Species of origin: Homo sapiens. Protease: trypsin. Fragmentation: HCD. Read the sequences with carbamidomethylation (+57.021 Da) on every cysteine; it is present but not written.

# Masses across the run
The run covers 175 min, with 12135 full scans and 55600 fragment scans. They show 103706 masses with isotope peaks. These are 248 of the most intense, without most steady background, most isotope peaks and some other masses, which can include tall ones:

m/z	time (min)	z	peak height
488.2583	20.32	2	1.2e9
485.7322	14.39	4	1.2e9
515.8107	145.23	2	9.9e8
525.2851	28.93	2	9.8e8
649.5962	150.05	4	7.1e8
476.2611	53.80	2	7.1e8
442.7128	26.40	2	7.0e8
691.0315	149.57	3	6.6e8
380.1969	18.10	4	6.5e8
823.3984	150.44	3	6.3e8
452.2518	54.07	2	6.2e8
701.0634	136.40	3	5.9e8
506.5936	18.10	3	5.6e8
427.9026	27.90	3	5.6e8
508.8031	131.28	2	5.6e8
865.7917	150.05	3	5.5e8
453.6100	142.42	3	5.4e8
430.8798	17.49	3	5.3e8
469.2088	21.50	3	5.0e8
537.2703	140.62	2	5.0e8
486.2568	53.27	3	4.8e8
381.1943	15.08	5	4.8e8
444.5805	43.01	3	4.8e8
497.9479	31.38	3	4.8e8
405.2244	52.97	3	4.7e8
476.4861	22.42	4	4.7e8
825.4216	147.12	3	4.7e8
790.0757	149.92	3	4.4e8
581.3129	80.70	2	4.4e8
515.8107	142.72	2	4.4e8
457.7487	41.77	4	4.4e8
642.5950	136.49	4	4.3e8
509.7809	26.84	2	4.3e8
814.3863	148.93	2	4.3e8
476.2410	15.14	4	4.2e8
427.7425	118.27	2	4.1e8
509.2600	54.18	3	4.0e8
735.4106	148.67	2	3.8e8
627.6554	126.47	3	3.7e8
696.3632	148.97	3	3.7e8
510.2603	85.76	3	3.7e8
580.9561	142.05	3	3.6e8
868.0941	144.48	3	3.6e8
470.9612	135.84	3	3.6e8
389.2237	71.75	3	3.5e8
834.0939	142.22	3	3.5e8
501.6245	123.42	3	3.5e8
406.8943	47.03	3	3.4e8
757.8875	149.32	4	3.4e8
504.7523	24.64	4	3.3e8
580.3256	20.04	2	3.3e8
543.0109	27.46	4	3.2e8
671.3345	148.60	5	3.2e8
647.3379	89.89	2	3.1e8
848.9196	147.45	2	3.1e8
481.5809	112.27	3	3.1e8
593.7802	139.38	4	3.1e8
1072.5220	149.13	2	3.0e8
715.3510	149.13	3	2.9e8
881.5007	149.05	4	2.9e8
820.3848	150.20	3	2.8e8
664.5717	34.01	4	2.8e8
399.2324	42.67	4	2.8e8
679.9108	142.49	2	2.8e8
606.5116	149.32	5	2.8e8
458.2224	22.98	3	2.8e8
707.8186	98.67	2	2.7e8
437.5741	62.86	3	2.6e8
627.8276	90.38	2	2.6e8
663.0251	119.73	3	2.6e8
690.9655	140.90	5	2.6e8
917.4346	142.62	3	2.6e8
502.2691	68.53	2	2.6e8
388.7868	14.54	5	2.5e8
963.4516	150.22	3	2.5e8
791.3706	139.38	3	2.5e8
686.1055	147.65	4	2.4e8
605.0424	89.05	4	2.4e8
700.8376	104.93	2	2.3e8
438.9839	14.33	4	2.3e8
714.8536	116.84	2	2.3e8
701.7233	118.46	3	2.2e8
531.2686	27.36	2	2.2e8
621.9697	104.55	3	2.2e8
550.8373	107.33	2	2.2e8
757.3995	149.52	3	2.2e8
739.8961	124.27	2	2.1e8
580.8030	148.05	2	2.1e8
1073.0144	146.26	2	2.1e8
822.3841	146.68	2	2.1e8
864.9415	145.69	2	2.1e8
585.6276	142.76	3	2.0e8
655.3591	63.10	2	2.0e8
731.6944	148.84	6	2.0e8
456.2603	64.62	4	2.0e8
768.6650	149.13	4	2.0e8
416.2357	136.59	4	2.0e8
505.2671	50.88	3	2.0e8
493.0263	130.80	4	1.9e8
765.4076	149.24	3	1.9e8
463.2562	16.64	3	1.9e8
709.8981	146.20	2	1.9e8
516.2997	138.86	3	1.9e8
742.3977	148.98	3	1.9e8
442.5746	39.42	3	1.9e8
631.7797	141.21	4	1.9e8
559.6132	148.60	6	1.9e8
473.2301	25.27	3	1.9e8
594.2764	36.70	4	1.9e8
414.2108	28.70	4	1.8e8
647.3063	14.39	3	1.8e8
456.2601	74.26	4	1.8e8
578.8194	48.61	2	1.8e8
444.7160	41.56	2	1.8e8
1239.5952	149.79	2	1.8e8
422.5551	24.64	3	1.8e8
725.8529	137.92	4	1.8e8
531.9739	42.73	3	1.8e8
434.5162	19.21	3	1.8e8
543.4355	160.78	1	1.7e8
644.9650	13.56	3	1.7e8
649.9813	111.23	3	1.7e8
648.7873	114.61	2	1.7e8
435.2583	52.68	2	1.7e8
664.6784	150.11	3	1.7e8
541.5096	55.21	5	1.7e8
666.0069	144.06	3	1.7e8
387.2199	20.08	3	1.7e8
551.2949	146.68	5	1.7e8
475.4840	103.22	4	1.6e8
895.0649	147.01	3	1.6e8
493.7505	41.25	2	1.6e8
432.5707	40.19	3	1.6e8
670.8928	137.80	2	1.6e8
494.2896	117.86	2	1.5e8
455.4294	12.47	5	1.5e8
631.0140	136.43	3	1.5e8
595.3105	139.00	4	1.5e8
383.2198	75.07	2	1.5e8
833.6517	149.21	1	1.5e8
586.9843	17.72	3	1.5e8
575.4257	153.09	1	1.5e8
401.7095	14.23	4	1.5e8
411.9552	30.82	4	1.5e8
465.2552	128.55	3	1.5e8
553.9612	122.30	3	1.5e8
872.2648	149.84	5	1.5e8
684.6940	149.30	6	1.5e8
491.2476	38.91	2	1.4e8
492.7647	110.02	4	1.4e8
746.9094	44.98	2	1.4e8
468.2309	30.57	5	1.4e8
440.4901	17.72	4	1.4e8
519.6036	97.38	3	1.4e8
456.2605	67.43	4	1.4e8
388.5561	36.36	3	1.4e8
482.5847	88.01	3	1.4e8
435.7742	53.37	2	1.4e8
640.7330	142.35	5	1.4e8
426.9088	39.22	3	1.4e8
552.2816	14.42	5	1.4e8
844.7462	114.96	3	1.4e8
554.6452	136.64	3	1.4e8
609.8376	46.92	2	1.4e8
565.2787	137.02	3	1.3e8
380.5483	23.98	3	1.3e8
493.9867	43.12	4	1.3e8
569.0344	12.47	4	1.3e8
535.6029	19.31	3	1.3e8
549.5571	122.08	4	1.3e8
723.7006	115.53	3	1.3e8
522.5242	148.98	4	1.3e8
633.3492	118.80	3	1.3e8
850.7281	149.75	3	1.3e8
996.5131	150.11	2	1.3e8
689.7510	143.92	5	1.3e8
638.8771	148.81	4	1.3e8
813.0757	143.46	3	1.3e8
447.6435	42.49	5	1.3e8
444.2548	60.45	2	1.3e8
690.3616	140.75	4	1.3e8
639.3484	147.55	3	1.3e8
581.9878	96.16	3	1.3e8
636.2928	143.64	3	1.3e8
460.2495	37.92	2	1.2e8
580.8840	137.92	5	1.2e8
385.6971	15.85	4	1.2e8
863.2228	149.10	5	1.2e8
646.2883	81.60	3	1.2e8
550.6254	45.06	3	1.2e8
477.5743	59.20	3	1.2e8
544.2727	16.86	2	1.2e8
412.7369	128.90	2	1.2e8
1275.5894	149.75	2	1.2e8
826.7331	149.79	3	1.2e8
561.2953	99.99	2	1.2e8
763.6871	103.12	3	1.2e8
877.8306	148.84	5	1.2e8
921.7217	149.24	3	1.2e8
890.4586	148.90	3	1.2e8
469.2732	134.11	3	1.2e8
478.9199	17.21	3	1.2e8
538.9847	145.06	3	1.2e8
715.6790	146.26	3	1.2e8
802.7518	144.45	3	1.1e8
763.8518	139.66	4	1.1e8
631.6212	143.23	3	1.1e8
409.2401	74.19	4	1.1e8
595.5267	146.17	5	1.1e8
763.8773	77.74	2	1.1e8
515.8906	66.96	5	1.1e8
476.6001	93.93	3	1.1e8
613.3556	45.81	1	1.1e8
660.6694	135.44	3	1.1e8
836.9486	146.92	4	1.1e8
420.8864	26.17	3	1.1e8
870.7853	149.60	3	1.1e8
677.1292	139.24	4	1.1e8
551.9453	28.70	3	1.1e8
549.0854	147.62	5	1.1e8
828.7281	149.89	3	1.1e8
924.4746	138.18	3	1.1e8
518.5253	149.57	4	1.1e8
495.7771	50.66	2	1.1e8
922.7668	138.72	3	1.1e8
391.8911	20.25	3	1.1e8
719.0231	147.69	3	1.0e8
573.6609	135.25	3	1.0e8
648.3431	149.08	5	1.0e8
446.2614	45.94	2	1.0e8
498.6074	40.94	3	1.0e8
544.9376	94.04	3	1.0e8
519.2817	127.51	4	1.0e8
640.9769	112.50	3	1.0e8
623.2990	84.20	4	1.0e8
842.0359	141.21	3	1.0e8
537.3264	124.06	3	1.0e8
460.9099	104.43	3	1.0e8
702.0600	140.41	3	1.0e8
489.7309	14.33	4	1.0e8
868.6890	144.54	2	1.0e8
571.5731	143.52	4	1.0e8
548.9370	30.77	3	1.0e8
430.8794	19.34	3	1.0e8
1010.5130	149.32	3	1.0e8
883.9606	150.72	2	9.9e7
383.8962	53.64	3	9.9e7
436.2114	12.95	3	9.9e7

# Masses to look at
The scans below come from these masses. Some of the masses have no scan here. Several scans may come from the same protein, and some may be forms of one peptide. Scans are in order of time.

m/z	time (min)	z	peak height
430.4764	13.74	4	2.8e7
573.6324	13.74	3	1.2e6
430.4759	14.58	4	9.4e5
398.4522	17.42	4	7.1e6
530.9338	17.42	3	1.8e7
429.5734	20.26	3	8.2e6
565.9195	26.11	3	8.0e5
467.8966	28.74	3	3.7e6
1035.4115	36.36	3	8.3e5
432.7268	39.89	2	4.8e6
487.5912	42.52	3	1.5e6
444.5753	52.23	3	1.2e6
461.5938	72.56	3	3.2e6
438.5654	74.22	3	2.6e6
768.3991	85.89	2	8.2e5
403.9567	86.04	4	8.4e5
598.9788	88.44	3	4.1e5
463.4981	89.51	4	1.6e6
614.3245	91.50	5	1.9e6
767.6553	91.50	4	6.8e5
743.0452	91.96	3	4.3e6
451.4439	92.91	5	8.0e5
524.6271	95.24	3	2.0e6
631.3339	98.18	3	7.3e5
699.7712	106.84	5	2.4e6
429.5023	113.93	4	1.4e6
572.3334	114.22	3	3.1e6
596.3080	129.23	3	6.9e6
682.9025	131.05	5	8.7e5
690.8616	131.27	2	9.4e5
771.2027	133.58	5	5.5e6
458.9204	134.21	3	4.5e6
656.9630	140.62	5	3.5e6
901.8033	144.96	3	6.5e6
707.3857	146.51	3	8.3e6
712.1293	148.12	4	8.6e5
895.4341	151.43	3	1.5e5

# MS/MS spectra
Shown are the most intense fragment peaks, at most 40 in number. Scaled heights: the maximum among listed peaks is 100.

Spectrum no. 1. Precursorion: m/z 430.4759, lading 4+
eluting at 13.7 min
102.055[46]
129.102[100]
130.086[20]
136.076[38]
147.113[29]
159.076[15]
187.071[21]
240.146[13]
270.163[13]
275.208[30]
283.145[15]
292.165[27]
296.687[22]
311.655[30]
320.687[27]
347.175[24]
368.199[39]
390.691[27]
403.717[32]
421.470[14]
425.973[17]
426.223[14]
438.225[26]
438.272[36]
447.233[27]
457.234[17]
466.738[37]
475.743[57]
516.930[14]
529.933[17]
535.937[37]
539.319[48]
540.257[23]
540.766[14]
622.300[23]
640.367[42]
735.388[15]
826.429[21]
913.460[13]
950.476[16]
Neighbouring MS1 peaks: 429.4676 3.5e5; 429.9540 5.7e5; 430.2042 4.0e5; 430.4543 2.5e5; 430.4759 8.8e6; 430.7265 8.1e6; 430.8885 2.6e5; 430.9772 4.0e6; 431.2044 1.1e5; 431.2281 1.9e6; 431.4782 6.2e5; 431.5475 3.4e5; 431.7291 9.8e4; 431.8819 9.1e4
Peptide call: LGHRGVDASGETTYKK - near certain
Matched peaks: 102.055 E immonium, 129.102 y1-H2O, 130.086 y1-NH3, 136.076 Y immonium, 147.113 y1, 159.076 int AS, 187.071 int DA, 270.163 y4^2, 275.208 y2, 292.165 int YK, 320.687 y5^2, 368.199 b7^2, 403.717 b8^2, 425.973 prec-H2O^4, 426.223 prec-NH3^4, 438.225 b9-H2O^2, 438.272 y3, 447.233 b9^2, 457.234 y8^2, 466.738 b10-H2O^2, 475.743 b10^2, 516.930 y14^3, 535.937 y15^3, 539.319 y4, 640.367 y5, 735.388 b7, 826.429 y7, 913.460 y8, 950.476 b10

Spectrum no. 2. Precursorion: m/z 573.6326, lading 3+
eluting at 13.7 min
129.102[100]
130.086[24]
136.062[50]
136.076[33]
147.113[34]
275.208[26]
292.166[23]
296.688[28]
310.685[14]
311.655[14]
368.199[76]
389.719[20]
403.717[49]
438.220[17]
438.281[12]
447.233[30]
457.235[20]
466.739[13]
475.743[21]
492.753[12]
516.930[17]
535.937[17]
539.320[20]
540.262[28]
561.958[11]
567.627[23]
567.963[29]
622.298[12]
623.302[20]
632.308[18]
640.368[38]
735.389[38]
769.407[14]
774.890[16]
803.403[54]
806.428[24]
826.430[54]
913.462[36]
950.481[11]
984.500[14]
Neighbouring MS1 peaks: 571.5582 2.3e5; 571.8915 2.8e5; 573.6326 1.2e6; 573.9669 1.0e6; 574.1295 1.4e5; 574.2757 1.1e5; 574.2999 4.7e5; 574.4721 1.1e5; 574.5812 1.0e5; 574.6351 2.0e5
Same neutral mass as scan 1, at another charge and at about the same time. The peaks in common include that scan's y2, y4, y5, y7, y8, y8^2, y14^3 and y15^3.
Peptide call: LGHRGVDASGETTYKK - near certain
Matched peaks: 129.102 y1-H2O, 130.086 y1-NH3, 136.076 Y immonium, 147.113 y1, 275.208 y2, 292.166 int YK, 310.685 b6^2, 368.199 b7^2, 403.717 b8^2, 447.233 b9^2, 457.235 y8^2, 466.739 b10-H2O^2, 475.743 b10^2, 492.753 y9^2, 516.930 y14^3, 535.937 y15^3, 539.320 y4, 540.262 b11^2, 567.627 prec-H2O^3, 567.963 prec-H2O^3 M+1, 632.308 b13-H2O^2, 640.368 y5, 735.389 b7, 769.407 y6, 774.890 y14^2, 803.403 y15^2, 806.428 b8, 826.430 y7, 913.462 y8, 950.481 b10, 984.500 y9

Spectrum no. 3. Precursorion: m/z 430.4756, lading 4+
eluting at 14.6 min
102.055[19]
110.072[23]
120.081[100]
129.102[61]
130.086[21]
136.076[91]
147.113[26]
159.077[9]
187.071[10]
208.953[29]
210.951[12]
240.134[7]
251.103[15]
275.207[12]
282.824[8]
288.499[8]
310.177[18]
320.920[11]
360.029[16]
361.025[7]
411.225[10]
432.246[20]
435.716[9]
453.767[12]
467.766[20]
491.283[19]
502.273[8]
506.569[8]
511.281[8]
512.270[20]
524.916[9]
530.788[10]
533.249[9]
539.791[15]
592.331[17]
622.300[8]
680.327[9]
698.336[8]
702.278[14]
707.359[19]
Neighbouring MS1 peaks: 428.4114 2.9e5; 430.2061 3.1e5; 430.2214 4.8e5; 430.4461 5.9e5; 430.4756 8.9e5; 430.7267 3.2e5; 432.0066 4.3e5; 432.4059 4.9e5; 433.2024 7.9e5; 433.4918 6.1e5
Peptide call: KLGHRGVDASGETTYK - near certain
Matched peaks: 102.055 E immonium, 110.072 H immonium, 129.102 y1-H2O, 130.086 y1-NH3, 136.076 Y immonium, 147.113 y1, 159.077 int AS, 187.071 int DA, 288.499 b8^3, 310.177 y2, 411.225 y3, 432.246 b8^2, 467.766 b9^2, 502.273 b10-H2O^2, 511.281 b10^2, 512.270 y4, 530.788 b11-H2O^2, 539.791 b11^2, 680.327 y6-H2O, 698.336 y6

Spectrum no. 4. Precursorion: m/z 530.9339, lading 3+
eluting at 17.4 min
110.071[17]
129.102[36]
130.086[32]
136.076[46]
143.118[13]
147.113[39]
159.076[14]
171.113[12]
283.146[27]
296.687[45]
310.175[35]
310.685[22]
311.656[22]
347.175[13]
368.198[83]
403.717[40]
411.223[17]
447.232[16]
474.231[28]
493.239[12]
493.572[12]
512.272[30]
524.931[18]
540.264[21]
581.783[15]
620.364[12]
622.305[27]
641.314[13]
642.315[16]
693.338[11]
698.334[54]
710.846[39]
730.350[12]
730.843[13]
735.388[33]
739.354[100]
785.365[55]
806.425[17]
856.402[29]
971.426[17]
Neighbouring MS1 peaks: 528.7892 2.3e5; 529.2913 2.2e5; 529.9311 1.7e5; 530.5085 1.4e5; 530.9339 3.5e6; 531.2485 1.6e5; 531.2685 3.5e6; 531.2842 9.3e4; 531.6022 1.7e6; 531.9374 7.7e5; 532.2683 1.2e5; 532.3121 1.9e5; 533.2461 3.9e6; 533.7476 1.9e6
Compared with scan 3, the neutral mass is about 128.09 Da lighter. Recurring here: scan 3's y1, y2, y3, y4 and y6. Moved by the same mass, divided by the ion's charge: scan 3's b8^2 to 368.198 (b7^2 here), b9^2 to 403.717 (b8^2 here), b10^2 to 447.232 (b9^2 here).
Peptide call: LGHRGVDASGETTYK - near certain
Matched peaks: 110.071 H immonium, 129.102 y1-H2O, 130.086 y1-NH3, 136.076 Y immonium, 143.118 a2, 147.113 y1, 159.076 int AS, 171.113 b2, 310.175 y2, 310.685 b6^2, 368.198 b7^2, 403.717 b8^2, 411.223 y3, 447.232 b9^2, 474.231 y13^3, 493.239 y14^3, 493.572 y14^3 M+1, 512.272 y4, 524.931 prec-H2O^3, 540.264 b11^2, 581.783 b12-H2O^2, 620.364 b6, 641.314 y5, 642.315 y12^2, 698.334 y6, 710.846 y13^2, 730.350 y14-H2O^2, 730.843 y14-NH3^2, 735.388 b7, 739.354 y14^2, 785.365 y7, 806.425 b8, 856.402 y8, 971.426 y9

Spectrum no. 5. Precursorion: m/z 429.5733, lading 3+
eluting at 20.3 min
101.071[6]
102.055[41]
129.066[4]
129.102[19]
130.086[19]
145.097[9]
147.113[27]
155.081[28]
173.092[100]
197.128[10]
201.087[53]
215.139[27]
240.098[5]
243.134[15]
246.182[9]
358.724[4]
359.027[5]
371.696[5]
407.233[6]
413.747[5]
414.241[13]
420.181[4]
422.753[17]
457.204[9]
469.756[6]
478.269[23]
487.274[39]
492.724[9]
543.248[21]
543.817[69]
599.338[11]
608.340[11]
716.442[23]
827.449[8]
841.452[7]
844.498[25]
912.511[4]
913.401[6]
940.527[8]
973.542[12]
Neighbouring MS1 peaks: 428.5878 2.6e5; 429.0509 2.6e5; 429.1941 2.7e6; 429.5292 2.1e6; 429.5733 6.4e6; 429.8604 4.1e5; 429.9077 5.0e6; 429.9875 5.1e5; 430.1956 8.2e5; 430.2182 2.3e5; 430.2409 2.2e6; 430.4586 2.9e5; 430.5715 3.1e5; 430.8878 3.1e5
Peptide call: AEIEQSQRVVK - near certain
Matched peaks: 101.071 Q immonium, 102.055 E immonium, 129.102 y1-H2O, 130.086 y1-NH3, 147.113 y1, 173.092 a2, 201.087 b2, 215.139 int EI-CO, 243.134 int EI, 246.182 y2, 358.724 y6^2, 413.747 y7-H2O^2, 414.241 y7-NH3^2, 422.753 y7^2, 478.269 y8-H2O^2, 487.274 y8^2, 543.817 y9^2, 599.338 y10-H2O^2, 608.340 y10^2, 716.442 y6, 844.498 y7, 973.542 y8

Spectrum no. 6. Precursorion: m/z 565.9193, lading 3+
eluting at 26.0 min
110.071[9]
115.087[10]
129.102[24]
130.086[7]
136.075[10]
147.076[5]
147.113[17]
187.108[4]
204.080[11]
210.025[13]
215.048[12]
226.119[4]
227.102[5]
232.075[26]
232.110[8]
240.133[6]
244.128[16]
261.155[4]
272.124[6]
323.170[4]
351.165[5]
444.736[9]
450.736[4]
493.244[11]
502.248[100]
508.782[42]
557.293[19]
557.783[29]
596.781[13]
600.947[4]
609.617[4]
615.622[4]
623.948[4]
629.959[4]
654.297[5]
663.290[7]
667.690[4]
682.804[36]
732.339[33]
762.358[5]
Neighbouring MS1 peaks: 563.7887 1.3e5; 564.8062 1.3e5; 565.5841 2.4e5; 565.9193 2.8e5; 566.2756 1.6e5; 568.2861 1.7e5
Peptide call: ACVGDVQERQMCNK picked at isotope +1 - very likely
Matched peaks: 129.102 y1-H2O, 130.086 y1-NH3, 147.113 y1, 204.080 a2, 232.075 b2, 244.128 y2-NH3, 261.155 y2, 272.124 int VGD, 596.781 y9^2, 654.297 y10^2, 682.804 y11^2, 732.339 y12^2

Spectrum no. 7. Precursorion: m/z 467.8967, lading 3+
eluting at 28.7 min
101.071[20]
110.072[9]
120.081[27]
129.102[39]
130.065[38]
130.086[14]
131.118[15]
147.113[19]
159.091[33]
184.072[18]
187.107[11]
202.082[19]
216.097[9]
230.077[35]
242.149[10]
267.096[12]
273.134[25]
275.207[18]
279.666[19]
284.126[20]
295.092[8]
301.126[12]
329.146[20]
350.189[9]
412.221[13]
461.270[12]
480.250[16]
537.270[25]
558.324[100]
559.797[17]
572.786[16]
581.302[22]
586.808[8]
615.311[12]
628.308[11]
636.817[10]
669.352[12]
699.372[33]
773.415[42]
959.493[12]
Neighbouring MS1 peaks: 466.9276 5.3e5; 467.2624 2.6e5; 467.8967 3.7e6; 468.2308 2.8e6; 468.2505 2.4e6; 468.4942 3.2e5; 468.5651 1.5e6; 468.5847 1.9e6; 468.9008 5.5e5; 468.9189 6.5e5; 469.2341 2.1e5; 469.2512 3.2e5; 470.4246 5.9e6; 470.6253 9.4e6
Peptide call: NDVNWSQPGEKK - near certain
Matched peaks: 101.071 Q immonium, 129.102 y1-H2O, 130.086 y1-NH3, 147.113 y1, 159.091 W immonium, 202.082 a2, 216.097 int SQ, 230.077 b2, 275.207 y2, 279.666 y5^2, 284.126 int PGE, 329.146 b3, 412.221 int PGEK, 461.270 y4, 480.250 y8^2, 537.270 y9^2, 558.324 y5, 586.808 y10^2, 669.352 y6-NH3, 773.415 y7, 959.493 y8

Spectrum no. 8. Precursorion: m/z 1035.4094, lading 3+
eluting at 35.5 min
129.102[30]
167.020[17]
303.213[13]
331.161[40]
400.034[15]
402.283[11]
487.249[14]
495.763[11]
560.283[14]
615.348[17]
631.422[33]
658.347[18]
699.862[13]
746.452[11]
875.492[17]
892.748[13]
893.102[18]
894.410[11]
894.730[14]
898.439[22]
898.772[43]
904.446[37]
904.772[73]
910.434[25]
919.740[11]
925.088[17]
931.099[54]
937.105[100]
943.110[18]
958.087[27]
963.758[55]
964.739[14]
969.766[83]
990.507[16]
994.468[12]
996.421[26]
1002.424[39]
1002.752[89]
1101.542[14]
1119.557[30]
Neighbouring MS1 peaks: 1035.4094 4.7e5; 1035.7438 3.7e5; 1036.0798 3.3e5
Peptide call: no reliable match

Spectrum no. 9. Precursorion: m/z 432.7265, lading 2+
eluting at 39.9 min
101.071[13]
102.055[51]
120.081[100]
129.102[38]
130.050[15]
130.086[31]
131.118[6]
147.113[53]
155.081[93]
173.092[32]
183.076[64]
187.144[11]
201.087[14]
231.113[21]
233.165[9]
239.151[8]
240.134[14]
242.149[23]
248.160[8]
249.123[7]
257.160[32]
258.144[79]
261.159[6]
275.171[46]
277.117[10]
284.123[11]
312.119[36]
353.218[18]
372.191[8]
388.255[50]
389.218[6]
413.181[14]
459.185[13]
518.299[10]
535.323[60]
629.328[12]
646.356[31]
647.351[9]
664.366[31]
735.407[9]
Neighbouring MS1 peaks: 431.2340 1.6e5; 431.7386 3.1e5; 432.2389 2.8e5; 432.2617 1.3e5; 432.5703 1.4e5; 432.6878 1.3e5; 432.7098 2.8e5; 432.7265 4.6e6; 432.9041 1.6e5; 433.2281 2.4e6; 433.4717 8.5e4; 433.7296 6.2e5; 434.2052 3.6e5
Peptide call: EAEFLQK - near certain
Matched peaks: 101.071 Q immonium, 102.055 a1, 120.081 F immonium, 129.102 y1-H2O, 130.086 y1-NH3, 147.113 y1, 173.092 a2, 183.076 b2-H2O, 201.087 b2, 233.165 int FL-CO, 242.149 int LQ, 249.123 int EF-CO, 257.160 y2-H2O, 258.144 y2-NH3, 261.159 int FL, 275.171 y2, 277.117 int EF, 312.119 b3-H2O, 388.255 y3, 389.218 int FLQ, 459.185 b4-H2O, 518.299 y4-NH3, 535.323 y4, 646.356 y5-H2O, 664.366 y5, 735.407 y6

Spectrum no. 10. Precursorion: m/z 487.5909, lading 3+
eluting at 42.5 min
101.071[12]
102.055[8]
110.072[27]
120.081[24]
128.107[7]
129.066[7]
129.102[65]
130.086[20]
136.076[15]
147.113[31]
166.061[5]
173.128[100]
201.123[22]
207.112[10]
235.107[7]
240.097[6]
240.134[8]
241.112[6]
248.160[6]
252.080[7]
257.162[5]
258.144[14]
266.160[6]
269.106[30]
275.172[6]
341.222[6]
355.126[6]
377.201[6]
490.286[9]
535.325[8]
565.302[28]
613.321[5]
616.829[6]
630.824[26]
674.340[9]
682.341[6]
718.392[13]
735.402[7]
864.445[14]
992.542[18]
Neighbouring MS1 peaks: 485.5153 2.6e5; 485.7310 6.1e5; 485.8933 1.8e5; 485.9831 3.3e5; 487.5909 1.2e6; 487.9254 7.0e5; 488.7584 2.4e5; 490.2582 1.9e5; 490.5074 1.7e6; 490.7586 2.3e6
Relative to scan 9, this peptide measures about 596.31 Da heavier. Shared peaks include scan 9's y1, y2, y4 and y6.
Peptide call: TVMHKEAEFLQK - near certain
Matched peaks: 101.071 Q immonium, 102.055 E immonium, 110.072 H immonium, 120.081 F immonium, 129.102 y1-H2O, 130.086 y1-NH3, 147.113 y1, 173.128 a2, 201.123 b2, 241.112 int MH-CO, 257.162 y2-H2O, 258.144 y2-NH3, 266.160 int HK, 269.106 int MH, 275.172 y2, 535.325 y4, 565.302 y9^2, 630.824 y10^2, 735.402 y6, 864.445 y7, 992.542 y8

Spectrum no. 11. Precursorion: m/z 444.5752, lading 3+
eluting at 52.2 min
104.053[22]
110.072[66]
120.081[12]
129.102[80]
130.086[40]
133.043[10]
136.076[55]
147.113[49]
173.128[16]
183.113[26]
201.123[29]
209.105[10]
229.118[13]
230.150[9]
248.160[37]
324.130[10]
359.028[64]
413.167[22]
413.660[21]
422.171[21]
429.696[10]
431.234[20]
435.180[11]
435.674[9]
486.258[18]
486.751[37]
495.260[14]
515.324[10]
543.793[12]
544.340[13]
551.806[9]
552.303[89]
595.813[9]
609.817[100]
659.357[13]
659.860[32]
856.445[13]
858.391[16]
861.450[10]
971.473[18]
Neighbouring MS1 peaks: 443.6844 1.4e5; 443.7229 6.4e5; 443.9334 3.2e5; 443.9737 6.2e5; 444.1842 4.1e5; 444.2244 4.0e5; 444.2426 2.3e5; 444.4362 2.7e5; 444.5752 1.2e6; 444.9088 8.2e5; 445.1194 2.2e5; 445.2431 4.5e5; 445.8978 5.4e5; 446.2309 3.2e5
Peptide call: IDQRICNAITK - near certain
Matched peaks: 129.102 y1-H2O, 130.086 y1-NH3, 133.043 C(cam) immonium, 147.113 y1, 201.123 a2, 229.118 b2, 230.150 y2-H2O, 248.160 y2, 543.793 y9-NH3^2, 552.303 y9^2, 609.817 y10^2, 971.473 b8

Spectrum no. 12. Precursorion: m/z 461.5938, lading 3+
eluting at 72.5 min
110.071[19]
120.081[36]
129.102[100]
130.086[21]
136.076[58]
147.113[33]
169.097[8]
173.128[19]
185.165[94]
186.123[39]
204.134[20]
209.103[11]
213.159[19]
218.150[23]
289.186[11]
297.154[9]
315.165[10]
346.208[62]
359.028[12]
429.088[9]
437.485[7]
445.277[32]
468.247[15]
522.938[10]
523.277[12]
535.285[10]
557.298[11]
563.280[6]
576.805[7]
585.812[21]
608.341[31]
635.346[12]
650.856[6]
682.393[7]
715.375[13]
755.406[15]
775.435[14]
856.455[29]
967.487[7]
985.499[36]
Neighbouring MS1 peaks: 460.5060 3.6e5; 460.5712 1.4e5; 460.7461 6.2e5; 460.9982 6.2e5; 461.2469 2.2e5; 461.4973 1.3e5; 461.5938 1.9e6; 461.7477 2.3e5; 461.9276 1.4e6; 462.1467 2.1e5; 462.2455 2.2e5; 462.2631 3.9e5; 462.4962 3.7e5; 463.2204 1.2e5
Peptide call: LVGKETFYVGAAK - near certain
Matched peaks: 120.081 F immonium, 129.102 y1-H2O, 130.086 y1-NH3, 136.076 Y immonium, 147.113 y1, 185.165 a2, 186.123 int GK, 213.159 b2, 218.150 y2, 289.186 y3, 297.154 int GKE-H2O, 315.165 int GKE, 346.208 y4, 445.277 y5, 557.298 y10^2, 576.805 y11-H2O^2, 585.812 y11^2, 608.341 y6, 635.346 y12^2, 755.406 y7, 775.435 b7, 856.455 y8, 967.487 y9-H2O, 985.499 y9

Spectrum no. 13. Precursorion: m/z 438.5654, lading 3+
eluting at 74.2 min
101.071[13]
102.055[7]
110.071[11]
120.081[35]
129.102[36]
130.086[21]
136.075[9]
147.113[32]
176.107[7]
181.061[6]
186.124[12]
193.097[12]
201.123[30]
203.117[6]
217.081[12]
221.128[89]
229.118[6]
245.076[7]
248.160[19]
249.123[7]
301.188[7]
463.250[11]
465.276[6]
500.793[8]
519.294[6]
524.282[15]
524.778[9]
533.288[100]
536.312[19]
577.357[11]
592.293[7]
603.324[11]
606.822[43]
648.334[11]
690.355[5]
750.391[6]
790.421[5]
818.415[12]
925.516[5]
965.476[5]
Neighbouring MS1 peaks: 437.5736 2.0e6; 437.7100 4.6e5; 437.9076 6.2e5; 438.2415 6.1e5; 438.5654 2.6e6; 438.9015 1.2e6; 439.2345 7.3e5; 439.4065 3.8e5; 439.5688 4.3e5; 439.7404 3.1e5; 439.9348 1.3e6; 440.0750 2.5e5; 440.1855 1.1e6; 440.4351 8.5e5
Peptide call: TFFRGLESQTK - near certain
Matched peaks: 101.071 Q immonium, 102.055 E immonium, 120.081 F immonium, 129.102 y1-H2O, 130.086 y1-NH3, 147.113 y1, 217.081 int ES, 221.128 a2, 248.160 y2, 249.123 b2, 463.250 y4, 524.282 y9-H2O^2, 524.778 y9-NH3^2, 533.288 y9^2, 592.293 y5, 606.822 y10^2

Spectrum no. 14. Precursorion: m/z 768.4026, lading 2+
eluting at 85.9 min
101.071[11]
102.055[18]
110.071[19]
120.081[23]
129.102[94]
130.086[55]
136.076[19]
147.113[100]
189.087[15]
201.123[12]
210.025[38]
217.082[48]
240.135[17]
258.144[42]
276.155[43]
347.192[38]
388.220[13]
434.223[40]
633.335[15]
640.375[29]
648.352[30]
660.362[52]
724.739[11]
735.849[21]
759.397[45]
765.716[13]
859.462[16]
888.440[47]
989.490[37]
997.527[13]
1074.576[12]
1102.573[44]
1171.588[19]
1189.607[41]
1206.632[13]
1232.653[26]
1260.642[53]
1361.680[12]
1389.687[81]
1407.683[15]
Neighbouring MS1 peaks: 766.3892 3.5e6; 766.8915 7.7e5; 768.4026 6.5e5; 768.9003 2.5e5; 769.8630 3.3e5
Peptide call: SELSSRLDTLSAEK - near certain
Matched peaks: 102.055 E immonium, 129.102 y1-H2O, 130.086 y1-NH3, 147.113 y1, 189.087 a2, 201.123 int LS, 217.082 b2, 258.144 y2-H2O, 276.155 y2, 347.192 y3, 434.223 y4, 648.352 y6, 660.362 y12^2, 759.397 prec-H2O^2, 888.440 b8, 989.490 b9, 1074.576 a10, 1102.573 b10, 1171.588 b11-H2O, 1189.607 b11, 1206.632 y11, 1232.653 a12, 1260.642 b12, 1389.687 b13

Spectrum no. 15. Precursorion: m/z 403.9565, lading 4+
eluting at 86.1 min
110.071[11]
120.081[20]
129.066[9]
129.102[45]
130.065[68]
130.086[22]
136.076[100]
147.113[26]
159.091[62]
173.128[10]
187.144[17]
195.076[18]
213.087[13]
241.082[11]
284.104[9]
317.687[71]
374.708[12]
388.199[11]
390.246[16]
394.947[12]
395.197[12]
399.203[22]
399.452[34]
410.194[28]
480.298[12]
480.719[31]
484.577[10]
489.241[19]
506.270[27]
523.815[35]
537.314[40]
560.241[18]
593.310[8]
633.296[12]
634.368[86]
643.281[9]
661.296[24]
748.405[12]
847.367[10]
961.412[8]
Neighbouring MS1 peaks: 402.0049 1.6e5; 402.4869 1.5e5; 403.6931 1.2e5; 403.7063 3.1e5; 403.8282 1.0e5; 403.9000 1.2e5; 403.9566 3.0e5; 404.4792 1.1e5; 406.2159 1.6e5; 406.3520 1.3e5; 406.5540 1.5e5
Peptide call: QEYRTWNPFRSK picked at isotope +1 - very likely
Matched peaks: 120.081 F immonium, 129.102 y1-H2O, 130.086 y1-NH3, 136.076 Y immonium, 147.113 y1, 159.091 W immonium, 241.082 b2-NH3, 317.687 y5^2, 374.708 y6^2, 390.246 y3, 399.203 prec-H2O^4, 399.452 prec-NH3^4, 480.719 b7-H2O^2, 489.241 b11^3, 537.314 y4, 560.241 b4-NH3, 634.368 y5, 661.296 b5-NH3, 748.405 y6, 847.367 b6-NH3, 961.412 b7-NH3

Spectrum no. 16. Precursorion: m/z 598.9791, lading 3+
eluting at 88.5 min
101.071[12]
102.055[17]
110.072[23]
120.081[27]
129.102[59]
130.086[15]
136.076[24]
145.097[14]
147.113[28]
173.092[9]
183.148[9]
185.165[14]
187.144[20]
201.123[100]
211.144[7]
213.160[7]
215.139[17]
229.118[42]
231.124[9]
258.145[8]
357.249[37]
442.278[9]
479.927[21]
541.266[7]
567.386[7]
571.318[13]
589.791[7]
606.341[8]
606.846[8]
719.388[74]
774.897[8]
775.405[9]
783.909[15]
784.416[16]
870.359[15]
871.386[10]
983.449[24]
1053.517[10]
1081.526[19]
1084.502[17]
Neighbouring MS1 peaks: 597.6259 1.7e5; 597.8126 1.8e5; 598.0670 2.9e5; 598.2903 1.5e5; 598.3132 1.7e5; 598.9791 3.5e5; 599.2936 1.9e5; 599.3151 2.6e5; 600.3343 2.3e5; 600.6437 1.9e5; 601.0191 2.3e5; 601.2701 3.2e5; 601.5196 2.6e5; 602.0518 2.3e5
Peptide call: DLEPESDRSAQPLPLK - very likely
Matched peaks: 101.071 Q immonium, 102.055 E immonium, 129.102 y1-H2O, 130.086 y1-NH3, 147.113 y1, 183.148 int PL-CO, 201.123 a2, 211.144 int PL, 229.118 b2, 357.249 y3, 479.927 y13^3, 567.386 y5, 606.341 y11^2, 606.846 y11^2 M+1, 719.388 y13^2, 774.897 y14-H2O^2, 775.405 y14-H2O^2 M+1, 783.909 y14^2, 784.416 y14^2 M+1

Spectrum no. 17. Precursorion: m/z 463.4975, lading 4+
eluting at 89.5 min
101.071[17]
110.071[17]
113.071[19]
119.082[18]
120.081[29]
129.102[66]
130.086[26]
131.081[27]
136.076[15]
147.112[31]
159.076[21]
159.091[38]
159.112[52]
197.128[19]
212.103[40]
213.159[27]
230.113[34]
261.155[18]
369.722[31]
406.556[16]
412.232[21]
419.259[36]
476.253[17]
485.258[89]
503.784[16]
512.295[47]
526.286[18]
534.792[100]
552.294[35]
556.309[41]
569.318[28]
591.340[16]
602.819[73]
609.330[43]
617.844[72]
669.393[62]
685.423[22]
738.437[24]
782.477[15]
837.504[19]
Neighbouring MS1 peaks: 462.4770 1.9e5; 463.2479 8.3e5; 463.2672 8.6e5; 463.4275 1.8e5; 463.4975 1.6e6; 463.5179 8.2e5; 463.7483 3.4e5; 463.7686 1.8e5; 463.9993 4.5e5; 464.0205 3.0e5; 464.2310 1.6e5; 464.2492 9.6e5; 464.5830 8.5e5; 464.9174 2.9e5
Peptide call: GTTQIDPNWVIRHQGK picked at isotope +1 - very likely
Matched peaks: 101.071 Q immonium, 110.071 H immonium, 129.102 y1-H2O, 130.086 y1-NH3, 131.081 a2, 147.112 y1, 159.076 b2, 159.091 W immonium, 369.722 y6^2, 412.232 y10^3, 419.259 y7^2, 503.784 y8-NH3^2, 512.295 y8^2, 569.318 y9^2, 609.330 y10-NH3^2, 617.844 y10^2, 738.437 y6, 837.504 y7

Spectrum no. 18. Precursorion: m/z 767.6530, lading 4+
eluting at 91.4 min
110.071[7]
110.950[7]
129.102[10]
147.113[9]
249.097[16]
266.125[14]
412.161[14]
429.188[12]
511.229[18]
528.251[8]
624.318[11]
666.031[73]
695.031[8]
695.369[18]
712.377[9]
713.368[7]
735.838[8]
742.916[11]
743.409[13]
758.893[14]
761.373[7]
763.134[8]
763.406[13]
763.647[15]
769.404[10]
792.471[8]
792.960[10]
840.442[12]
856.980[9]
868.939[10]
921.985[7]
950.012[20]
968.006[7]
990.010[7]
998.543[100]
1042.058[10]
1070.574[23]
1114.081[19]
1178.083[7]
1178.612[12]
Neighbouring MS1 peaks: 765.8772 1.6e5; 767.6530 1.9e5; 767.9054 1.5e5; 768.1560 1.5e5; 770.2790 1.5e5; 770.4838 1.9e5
Peptide call: QHYVLAGASGSPGEEVAIRPSTAPRSVTTK picked at isotope +1 - very likely
Matched peaks: 110.071 H immonium, 129.102 y1-H2O, 147.113 y1, 249.097 b2-NH3, 266.125 b2, 412.161 b3-NH3, 429.188 b3, 511.229 b4-NH3, 528.251 b4, 624.318 b5-NH3, 666.031 y19^3, 695.031 y20^3, 695.369 y20^3 M+1, 712.377 b6, 742.916 y14^2, 763.134 prec-NH3^4, 769.404 b7, 792.471 y15^2, 840.442 b8, 856.980 y16^2, 950.012 y18^2, 998.543 y19^2, 1042.058 y20^2, 1070.574 y21^2, 1114.081 y22^2

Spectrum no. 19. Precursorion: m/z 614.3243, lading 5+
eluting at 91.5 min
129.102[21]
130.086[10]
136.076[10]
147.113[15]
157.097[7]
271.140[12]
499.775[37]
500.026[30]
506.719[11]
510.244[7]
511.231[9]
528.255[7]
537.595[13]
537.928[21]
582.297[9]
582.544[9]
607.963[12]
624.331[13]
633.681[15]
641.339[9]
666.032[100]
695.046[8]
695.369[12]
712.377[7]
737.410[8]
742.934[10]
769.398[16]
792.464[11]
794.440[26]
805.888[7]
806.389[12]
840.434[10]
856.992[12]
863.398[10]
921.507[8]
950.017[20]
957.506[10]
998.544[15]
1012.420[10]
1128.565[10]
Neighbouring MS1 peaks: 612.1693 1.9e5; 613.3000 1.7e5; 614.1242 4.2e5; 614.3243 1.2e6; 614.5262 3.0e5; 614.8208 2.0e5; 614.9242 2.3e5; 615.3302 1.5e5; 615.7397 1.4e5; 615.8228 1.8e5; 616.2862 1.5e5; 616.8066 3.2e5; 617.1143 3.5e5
Peptide call: QHYVLAGASGSPGEEVAIRPSTAPRSVTTK picked at isotope +1 - very likely
Matched peaks: 129.102 y1-H2O, 130.086 y1-NH3, 136.076 Y immonium, 147.113 y1, 510.244 b4-H2O, 511.231 b4-NH3, 528.255 b4, 633.681 y18^3, 641.339 b5, 666.032 y19^3, 695.046 y20^3, 712.377 b6, 742.934 y14^2, 769.398 b7, 792.464 y15^2, 840.434 b8, 856.992 y16^2, 921.507 y17^2, 950.017 y18^2, 998.544 y19^2

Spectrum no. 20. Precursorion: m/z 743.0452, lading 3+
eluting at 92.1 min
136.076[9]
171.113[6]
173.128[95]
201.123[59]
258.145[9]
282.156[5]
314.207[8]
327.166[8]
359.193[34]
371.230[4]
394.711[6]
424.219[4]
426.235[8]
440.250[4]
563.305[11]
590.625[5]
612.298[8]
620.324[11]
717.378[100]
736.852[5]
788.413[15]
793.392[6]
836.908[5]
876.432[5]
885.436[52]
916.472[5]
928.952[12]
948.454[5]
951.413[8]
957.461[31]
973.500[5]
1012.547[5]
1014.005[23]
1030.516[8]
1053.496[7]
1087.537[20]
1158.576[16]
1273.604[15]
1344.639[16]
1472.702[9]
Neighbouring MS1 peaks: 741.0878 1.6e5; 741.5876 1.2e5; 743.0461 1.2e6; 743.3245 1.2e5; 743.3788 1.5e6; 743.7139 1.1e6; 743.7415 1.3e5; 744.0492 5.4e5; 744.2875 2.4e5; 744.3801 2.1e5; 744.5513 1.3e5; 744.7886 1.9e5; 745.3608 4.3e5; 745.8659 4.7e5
Peptide call: SIIGSPSLQADAGGGGAAPGPPRHG - near certain
Matched peaks: 171.113 int IG, 173.128 a2, 201.123 b2, 258.145 int IGS, 282.156 y5^2, 314.207 b3, 359.193 y7^2, 371.230 b4, 394.711 y8^2, 426.235 int PSLQ, 440.250 b5-H2O, 563.305 y5, 612.298 int PSLQAD, 620.324 y6, 717.378 y7, 736.852 y17^2, 788.413 y8, 793.392 y18^2, 836.908 y19^2, 876.432 y20-H2O^2, 885.436 y20^2, 916.472 y10, 928.952 y21^2, 948.454 y22-H2O^2, 957.461 y22^2, 973.500 y11, 1014.005 y23^2, 1030.516 y12, 1087.537 y13, 1158.576 y14, 1273.604 y15, 1344.639 y16, 1472.702 y17

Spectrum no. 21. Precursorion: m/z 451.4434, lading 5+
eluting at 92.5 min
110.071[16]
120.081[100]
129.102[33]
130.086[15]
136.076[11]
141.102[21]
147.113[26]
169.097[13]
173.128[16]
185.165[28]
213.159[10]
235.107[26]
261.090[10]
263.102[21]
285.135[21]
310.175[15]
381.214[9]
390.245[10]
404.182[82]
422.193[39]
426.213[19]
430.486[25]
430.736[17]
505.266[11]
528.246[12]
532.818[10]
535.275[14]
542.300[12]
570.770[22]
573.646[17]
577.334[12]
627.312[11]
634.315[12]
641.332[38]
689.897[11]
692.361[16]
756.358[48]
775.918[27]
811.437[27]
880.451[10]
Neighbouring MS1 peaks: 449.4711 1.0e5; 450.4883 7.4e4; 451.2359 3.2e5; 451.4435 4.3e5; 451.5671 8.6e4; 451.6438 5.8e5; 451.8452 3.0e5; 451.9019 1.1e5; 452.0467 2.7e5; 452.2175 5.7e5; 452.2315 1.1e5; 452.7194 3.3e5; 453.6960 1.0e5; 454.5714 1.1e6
Peptide call: HFHIPAGDSNIYRKPPIYK - near certain
Matched peaks: 110.071 H immonium, 120.081 F immonium, 129.102 y1-H2O, 130.086 y1-NH3, 136.076 Y immonium, 141.102 int PA-CO, 147.113 y1, 169.097 int PA, 285.135 b2, 310.175 y2, 404.182 b3-H2O, 422.193 b3, 532.818 y8^2, 535.275 b4, 573.646 y15^3, 689.897 y11^2, 775.918 y13^2, 811.437 y14^2

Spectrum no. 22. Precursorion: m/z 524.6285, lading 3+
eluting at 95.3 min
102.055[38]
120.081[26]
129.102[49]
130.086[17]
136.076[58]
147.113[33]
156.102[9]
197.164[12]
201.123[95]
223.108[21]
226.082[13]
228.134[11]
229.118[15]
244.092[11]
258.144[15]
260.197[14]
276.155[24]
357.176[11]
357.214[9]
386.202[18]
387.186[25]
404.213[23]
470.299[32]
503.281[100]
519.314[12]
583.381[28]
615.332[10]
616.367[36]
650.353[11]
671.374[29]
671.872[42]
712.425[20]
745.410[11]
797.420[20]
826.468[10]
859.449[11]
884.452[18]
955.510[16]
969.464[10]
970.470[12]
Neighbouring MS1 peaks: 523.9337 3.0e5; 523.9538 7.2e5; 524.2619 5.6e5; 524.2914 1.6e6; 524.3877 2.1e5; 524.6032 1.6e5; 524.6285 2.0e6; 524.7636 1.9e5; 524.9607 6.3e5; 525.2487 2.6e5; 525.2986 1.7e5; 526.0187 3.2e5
Peptide call: KVEILENEIVQEK picked at isotope +1 - very likely
Matched peaks: 102.055 E immonium, 129.102 y1-H2O, 130.086 y1-NH3, 147.113 y1, 201.123 int VE-CO, 226.082 int EN-H2O, 228.134 int VQ, 229.118 int VE, 244.092 int EN, 258.144 y2-H2O, 276.155 y2, 357.176 int LEN, 357.214 b3, 386.202 y3-H2O, 387.186 y3-NH3, 404.213 y3, 470.299 b4, 503.281 y4, 583.381 b5, 616.367 y5, 712.425 b6, 745.410 y6, 826.468 b7, 859.449 y7, 955.510 b8

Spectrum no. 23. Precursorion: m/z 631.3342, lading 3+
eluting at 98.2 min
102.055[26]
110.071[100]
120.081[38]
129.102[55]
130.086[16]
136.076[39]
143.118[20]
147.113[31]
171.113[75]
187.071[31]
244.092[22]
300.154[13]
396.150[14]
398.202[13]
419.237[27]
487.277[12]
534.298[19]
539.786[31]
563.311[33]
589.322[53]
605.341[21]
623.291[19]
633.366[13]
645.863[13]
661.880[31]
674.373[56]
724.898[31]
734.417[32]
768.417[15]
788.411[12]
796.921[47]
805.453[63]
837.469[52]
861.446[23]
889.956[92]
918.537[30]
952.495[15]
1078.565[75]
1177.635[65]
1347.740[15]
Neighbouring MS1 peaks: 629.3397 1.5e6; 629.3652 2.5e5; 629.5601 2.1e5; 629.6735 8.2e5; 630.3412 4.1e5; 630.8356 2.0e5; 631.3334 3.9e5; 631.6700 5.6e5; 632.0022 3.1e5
Peptide call: IGEGSTGIVCIATVRSSGK - near certain
Matched peaks: 102.055 E immonium, 129.102 y1-H2O, 130.086 y1-NH3, 143.118 a2, 147.113 y1, 171.113 b2, 187.071 int GE, 244.092 int GEG, 300.154 b3, 534.298 y5, 539.786 y10^2, 589.322 y11^2, 633.366 y6, 645.863 y12^2, 674.373 y13^2, 724.898 y14^2, 734.417 y7, 768.417 y15^2, 796.921 y16^2, 805.453 y8, 861.446 y17^2, 889.956 y18^2, 918.537 y9, 1078.565 y10, 1177.635 y11, 1347.740 y13

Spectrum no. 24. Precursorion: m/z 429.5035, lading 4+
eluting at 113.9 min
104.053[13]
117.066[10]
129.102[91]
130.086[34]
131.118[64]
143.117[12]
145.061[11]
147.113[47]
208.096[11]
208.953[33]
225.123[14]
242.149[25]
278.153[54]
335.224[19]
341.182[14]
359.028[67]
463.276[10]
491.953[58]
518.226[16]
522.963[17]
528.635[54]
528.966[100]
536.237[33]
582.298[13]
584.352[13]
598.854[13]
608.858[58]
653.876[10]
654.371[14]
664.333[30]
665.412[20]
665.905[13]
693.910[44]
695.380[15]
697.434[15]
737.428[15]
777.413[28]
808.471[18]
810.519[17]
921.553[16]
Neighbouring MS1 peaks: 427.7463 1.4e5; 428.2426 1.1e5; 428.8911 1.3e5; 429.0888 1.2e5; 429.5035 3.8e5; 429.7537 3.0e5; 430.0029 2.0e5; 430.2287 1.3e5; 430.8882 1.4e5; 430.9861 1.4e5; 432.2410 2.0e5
Peptide call: LQSGIGRLILKEEMK - near certain
Matched peaks: 104.053 M immonium, 117.066 int SG-CO, 129.102 y1-H2O, 130.086 y1-NH3, 145.061 int SG, 147.113 y1, 225.123 b2-NH3, 242.149 b2, 278.153 y2, 491.953 y13^3, 518.226 y4-H2O, 536.237 y4, 608.858 y10^2, 664.333 y5, 693.910 y12^2, 695.380 b7-NH3, 737.428 y13^2, 777.413 y6, 808.471 b8-NH3, 921.553 b9-NH3

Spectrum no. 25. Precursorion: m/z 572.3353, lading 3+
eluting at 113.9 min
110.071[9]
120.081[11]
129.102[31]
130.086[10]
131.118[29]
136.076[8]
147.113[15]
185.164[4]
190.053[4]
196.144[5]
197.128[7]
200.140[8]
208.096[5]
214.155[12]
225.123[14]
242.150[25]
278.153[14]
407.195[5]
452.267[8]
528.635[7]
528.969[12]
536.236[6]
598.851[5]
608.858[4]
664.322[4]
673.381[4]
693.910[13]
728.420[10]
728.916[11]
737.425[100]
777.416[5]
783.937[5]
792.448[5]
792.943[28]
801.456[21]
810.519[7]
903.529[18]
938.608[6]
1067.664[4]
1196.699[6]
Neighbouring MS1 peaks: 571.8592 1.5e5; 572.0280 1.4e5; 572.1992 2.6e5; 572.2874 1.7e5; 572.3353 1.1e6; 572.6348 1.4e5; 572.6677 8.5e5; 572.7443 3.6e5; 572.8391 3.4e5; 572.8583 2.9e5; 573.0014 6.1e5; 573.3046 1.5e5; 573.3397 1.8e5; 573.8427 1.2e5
Same neutral mass as scan 24, in a different charge state and at about the same time. Recurring here: that scan's b2, y1, y2, y4, y6, y10^2, y12^2 and y13^2.
Peptide call: LQSGIGRLILKEEMK - near certain
Matched peaks: 129.102 y1-H2O, 130.086 y1-NH3, 147.113 y1, 214.155 a2, 225.123 b2-NH3, 242.150 b2, 278.153 y2, 407.195 y3, 536.236 y4, 608.858 y10^2, 693.910 y12^2, 728.420 y13-H2O^2, 728.916 y13-NH3^2, 737.425 y13^2, 777.416 y6, 792.448 y14-H2O^2, 792.943 y14-NH3^2, 801.456 y14^2

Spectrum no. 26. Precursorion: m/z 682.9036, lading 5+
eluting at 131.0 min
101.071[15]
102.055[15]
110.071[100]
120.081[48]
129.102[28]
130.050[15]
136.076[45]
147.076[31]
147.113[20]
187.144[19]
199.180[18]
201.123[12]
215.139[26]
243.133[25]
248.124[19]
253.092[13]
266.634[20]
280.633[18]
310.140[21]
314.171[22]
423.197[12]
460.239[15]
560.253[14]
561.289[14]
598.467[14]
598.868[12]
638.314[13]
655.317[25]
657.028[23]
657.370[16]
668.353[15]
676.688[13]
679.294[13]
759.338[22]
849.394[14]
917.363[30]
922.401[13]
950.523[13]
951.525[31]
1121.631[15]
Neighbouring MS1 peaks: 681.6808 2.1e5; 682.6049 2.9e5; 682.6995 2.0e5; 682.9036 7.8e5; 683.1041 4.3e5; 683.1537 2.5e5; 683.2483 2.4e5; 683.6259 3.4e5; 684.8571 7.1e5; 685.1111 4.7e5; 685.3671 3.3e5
Peptide call: HDLGHFMLRCLTTDEYDGHSTYPSHQYQ picked at isotope +2 - very likely
Matched peaks: 101.071 Q immonium, 102.055 E immonium, 110.071 H immonium, 120.081 F immonium, 130.050 y1-NH3, 136.076 Y immonium, 147.076 y1, 187.144 int LT-CO, 215.139 int LT, 253.092 b2, 280.633 b5^2, 310.140 y2, 423.197 b4, 560.253 b5, 759.338 y6, 849.394 b14^2, 922.401 y7

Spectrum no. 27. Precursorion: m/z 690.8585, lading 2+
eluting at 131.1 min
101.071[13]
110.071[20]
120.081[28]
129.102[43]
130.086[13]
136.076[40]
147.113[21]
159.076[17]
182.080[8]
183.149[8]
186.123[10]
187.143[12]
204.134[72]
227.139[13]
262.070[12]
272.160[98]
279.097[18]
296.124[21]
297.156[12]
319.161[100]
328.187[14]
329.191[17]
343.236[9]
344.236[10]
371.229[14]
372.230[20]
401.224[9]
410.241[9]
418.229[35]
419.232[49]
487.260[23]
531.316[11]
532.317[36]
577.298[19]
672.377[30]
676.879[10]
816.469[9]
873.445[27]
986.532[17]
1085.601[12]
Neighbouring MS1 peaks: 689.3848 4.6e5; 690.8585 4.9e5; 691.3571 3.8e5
Peptide call: KDGIYPAQLVNY - very likely
Matched peaks: 101.071 Q immonium, 136.076 Y immonium, 182.080 y1, 279.097 y2-NH3, 296.124 y2, 577.298 b5, 873.445 b8, 986.532 b9, 1085.601 b10

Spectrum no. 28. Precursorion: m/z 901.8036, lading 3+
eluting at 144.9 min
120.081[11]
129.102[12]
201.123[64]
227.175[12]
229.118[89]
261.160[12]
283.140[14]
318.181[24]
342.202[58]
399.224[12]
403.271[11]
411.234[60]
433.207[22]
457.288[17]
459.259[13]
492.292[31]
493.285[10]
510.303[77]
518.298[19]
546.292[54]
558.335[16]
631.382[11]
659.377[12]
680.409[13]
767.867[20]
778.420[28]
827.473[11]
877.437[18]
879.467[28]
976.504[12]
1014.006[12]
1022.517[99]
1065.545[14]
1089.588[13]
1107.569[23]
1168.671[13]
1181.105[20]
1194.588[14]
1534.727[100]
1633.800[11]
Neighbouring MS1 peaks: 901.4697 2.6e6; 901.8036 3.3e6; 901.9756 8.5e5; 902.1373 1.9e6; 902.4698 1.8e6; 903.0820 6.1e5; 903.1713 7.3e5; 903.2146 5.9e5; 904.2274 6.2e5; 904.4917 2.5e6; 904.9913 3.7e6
Peptide call: DILFGIPANKVPQDEWTGYTPRGK picked at isotope +1 - near certain
Matched peaks: 120.081 F immonium, 129.102 y1-H2O, 201.123 a2, 227.175 int IL, 229.118 b2, 261.160 int LF, 283.140 int PAN, 318.181 int LFG, 342.202 b3, 411.234 int PANK, 457.288 y4, 510.303 int PANKV, 518.298 a5, 546.292 b5, 558.335 y5, 631.382 a6, 659.377 b6, 767.867 y13^2, 778.420 y7, 827.473 b8, 879.467 y8, 1014.006 y18-NH3^2, 1022.517 y18^2, 1065.545 y9, 1107.569 y20^2, 1168.671 b11, 1181.105 y21^2, 1194.588 y10, 1534.727 y13, 1633.800 y14

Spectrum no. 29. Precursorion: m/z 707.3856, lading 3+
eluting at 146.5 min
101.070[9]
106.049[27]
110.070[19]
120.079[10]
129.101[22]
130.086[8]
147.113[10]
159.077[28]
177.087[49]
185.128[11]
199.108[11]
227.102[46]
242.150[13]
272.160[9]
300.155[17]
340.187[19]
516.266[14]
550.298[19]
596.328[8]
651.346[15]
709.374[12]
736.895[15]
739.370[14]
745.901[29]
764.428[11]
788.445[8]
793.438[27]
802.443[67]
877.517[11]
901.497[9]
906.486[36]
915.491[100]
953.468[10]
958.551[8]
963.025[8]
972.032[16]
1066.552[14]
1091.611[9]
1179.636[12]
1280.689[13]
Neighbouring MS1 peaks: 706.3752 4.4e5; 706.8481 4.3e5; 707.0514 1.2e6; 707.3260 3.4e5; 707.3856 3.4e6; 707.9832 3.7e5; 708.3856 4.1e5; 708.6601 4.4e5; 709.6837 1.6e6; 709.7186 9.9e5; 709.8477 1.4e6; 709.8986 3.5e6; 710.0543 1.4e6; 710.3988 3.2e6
Peptide call: EGIIHTLIVDNREIPEIAS picked at isotope +1 - near certain
Matched peaks: 106.049 y1, 110.070 H immonium, 159.077 a2, 177.087 y2, 185.128 int IA, 199.108 int PE-CO, 227.102 int PE, 272.160 a3, 300.155 b3, 340.187 int EIP, 516.266 y5, 550.298 b5, 651.346 b6, 736.895 b13-H2O^2, 745.901 b13^2, 764.428 b7, 793.438 b14-H2O^2, 802.443 b14^2, 877.517 b8, 901.497 y16-H2O^2, 906.486 b16-H2O^2, 915.491 b16^2, 963.025 b17-H2O^2, 972.032 b17^2, 1091.611 b10

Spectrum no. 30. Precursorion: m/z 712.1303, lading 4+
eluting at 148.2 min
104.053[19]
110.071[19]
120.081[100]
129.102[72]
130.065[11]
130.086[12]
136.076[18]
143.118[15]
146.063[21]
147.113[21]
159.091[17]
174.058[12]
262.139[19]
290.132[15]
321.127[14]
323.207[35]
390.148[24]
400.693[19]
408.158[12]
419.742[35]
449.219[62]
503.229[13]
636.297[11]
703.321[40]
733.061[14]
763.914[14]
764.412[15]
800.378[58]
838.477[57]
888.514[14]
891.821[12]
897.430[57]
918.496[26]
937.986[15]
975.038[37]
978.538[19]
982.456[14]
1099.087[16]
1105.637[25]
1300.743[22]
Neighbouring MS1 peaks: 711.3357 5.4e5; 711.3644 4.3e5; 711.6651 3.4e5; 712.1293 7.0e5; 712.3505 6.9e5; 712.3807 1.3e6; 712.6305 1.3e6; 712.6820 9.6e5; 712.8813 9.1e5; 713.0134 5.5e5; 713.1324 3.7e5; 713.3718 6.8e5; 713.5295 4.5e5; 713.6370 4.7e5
Peptide call: (ac)-MFSLKPPKPTFRSYLLPPPQTDDK - very likely
Matched peaks: 104.053 M immonium, 120.081 F immonium, 129.102 y1-H2O, 130.086 y1-NH3, 136.076 Y immonium, 146.063 a1, 147.113 y1, 174.058 b1, 262.139 y2, 321.127 b2, 323.207 int KPP, 390.148 b3-H2O, 400.693 y7^2, 408.158 b3, 449.219 y8^2, 503.229 b4-H2O, 636.297 int PPPQTD, 703.321 y6, 733.061 y19^3, 800.378 y7, 897.430 y8, 918.496 b15^2, 937.986 y16^2, 975.038 b16^2, 1099.087 y19^2

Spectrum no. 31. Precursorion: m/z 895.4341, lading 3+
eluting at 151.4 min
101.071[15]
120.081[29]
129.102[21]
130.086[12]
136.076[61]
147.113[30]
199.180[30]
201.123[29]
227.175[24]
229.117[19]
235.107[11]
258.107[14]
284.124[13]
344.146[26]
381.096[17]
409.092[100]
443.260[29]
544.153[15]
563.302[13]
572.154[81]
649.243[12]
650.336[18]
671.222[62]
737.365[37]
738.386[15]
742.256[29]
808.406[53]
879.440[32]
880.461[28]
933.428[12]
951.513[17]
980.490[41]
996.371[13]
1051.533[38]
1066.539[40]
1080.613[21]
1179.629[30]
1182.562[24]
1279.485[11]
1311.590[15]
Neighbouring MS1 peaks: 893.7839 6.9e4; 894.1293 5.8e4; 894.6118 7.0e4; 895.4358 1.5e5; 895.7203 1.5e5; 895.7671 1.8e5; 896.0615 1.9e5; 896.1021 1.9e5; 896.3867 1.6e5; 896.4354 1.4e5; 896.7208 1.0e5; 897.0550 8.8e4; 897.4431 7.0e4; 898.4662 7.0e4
Peptide call: DLDFMQDMPEGLLLDADTFSALVK - very likely
Matched peaks: 101.071 Q immonium, 120.081 F immonium, 129.102 y1-H2O, 130.086 y1-NH3, 147.113 y1, 201.123 a2, 229.117 b2, 284.124 int PEG, 344.146 b3, 880.461 y8, 951.513 y9, 996.371 b8, 1066.539 y10, 1179.629 y11, 1279.485 b11

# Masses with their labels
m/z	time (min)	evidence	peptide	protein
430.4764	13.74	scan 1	LGHRGVDASGETTYKK	PIP5K1C
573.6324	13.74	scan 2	LGHRGVDASGETTYKK	PIP5K1C
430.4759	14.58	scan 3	KLGHRGVDASGETTYK	PIP5K1C
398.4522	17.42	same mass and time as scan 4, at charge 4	LGHRGVDASGETTYK	PIP5K1C
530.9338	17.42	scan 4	LGHRGVDASGETTYK	PIP5K1C
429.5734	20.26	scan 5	AEIEQSQRVVK	RAB28
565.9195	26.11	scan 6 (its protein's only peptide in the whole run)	ACVGDVQERQMCNK picked at isotope +1	THBS2 (rests on one peptide)
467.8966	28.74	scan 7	NDVNWSQPGEKK	PICALM
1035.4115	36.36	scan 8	not assigned	-
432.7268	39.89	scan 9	EAEFLQK	PIP5K1C (or a close relative)
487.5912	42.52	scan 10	TVMHKEAEFLQK	PIP5K1C
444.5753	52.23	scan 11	IDQRICNAITK	MTMR10
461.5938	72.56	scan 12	LVGKETFYVGAAK	FAIM
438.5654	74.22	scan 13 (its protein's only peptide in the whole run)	TFFRGLESQTK	C4B (or a close relative) (rests on one peptide)
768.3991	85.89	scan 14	SELSSRLDTLSAEK	HIP1R
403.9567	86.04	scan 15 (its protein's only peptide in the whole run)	QEYRTWNPFRSK picked at isotope +1	FBLL1 (rests on one peptide)
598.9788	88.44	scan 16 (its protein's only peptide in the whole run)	DLEPESDRSAQPLPLK	ACIN1 (rests on one peptide)
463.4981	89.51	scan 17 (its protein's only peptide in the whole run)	GTTQIDPNWVIRHQGK picked at isotope +1	THBS2 (rests on one peptide)
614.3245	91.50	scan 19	QHYVLAGASGSPGEEVAIRPSTAPRSVTTK picked at isotope +1	HIP1R
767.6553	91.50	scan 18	QHYVLAGASGSPGEEVAIRPSTAPRSVTTK picked at isotope +1	HIP1R
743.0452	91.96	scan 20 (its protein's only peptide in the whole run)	SIIGSPSLQADAGGGGAAPGPPRHG	SYNGAP1 (rests on one peptide)
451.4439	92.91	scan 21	HFHIPAGDSNIYRKPPIYK	ABLIM3
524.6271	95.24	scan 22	KVEILENEIVQEK picked at isotope +1	-
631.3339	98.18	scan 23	IGEGSTGIVCIATVRSSGK	PAK4
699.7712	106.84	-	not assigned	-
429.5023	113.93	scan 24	LQSGIGRLILKEEMK	ABLIM3
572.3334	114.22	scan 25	LQSGIGRLILKEEMK	ABLIM3
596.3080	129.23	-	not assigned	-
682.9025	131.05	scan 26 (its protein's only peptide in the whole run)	HDLGHFMLRCLTTDEYDGHSTYPSHQYQ picked at isotope +2	BLVRB (rests on one peptide)
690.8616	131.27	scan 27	KDGIYPAQLVNY	HIP1R
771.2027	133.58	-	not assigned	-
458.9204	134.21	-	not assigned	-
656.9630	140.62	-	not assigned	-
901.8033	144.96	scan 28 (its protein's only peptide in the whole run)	DILFGIPANKVPQDEWTGYTPRGK picked at isotope +1	DLGAP1 (or a close relative) (rests on one peptide)
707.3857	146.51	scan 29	EGIIHTLIVDNREIPEIAS picked at isotope +1	FAIM
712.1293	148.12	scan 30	(ac)-MFSLKPPKPTFRSYLLPPPQTDDK	MTMR10
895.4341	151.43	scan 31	DLDFMQDMPEGLLLDADTFSALVK	PIP5K1C

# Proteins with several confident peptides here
- Scans 1, 2, 3, 4, 9, 10 and 31: 6 peptides of Phosphatidylinositol 4-phosphate 5-kinase type-1 gamma (PIP5K1C, O60331). These scans cover residues 57-73, 189-200 and 277-300 of its 668 residues. 1 of the peptides could also come from a close relative.
- Scans 6 and 17: 2 peptides of Thrombospondin-2 (THBS2, P35442). These scans cover residues 532-545 and 971-986 of its 1172 residues.
- Scans 11 and 30: 2 peptides of Myotubularin-related protein 10 (MTMR10, Q9NXD2). These scans cover residues 1-24 and 309-319 of its 777 residues.
- Scans 12 and 29: 2 peptides of Fas apoptotic inhibitory molecule 1 (FAIM, Q9NVQ4). These scans cover residues 48-60 and 161-179 of its 179 residues.
- Scans 14, 18, 19 and 27: 3 peptides of Huntingtin-interacting protein 1-related protein (HIP1R, O75146). These scans cover residues 543-556, 1007-1036 and 1057-1068 of its 1068 residues.
- Scans 21, 24 and 25: 2 peptides of Actin-binding LIM protein 3 (ABLIM3, O94929). These scans cover residues 430-448 and 518-532 of its 683 residues.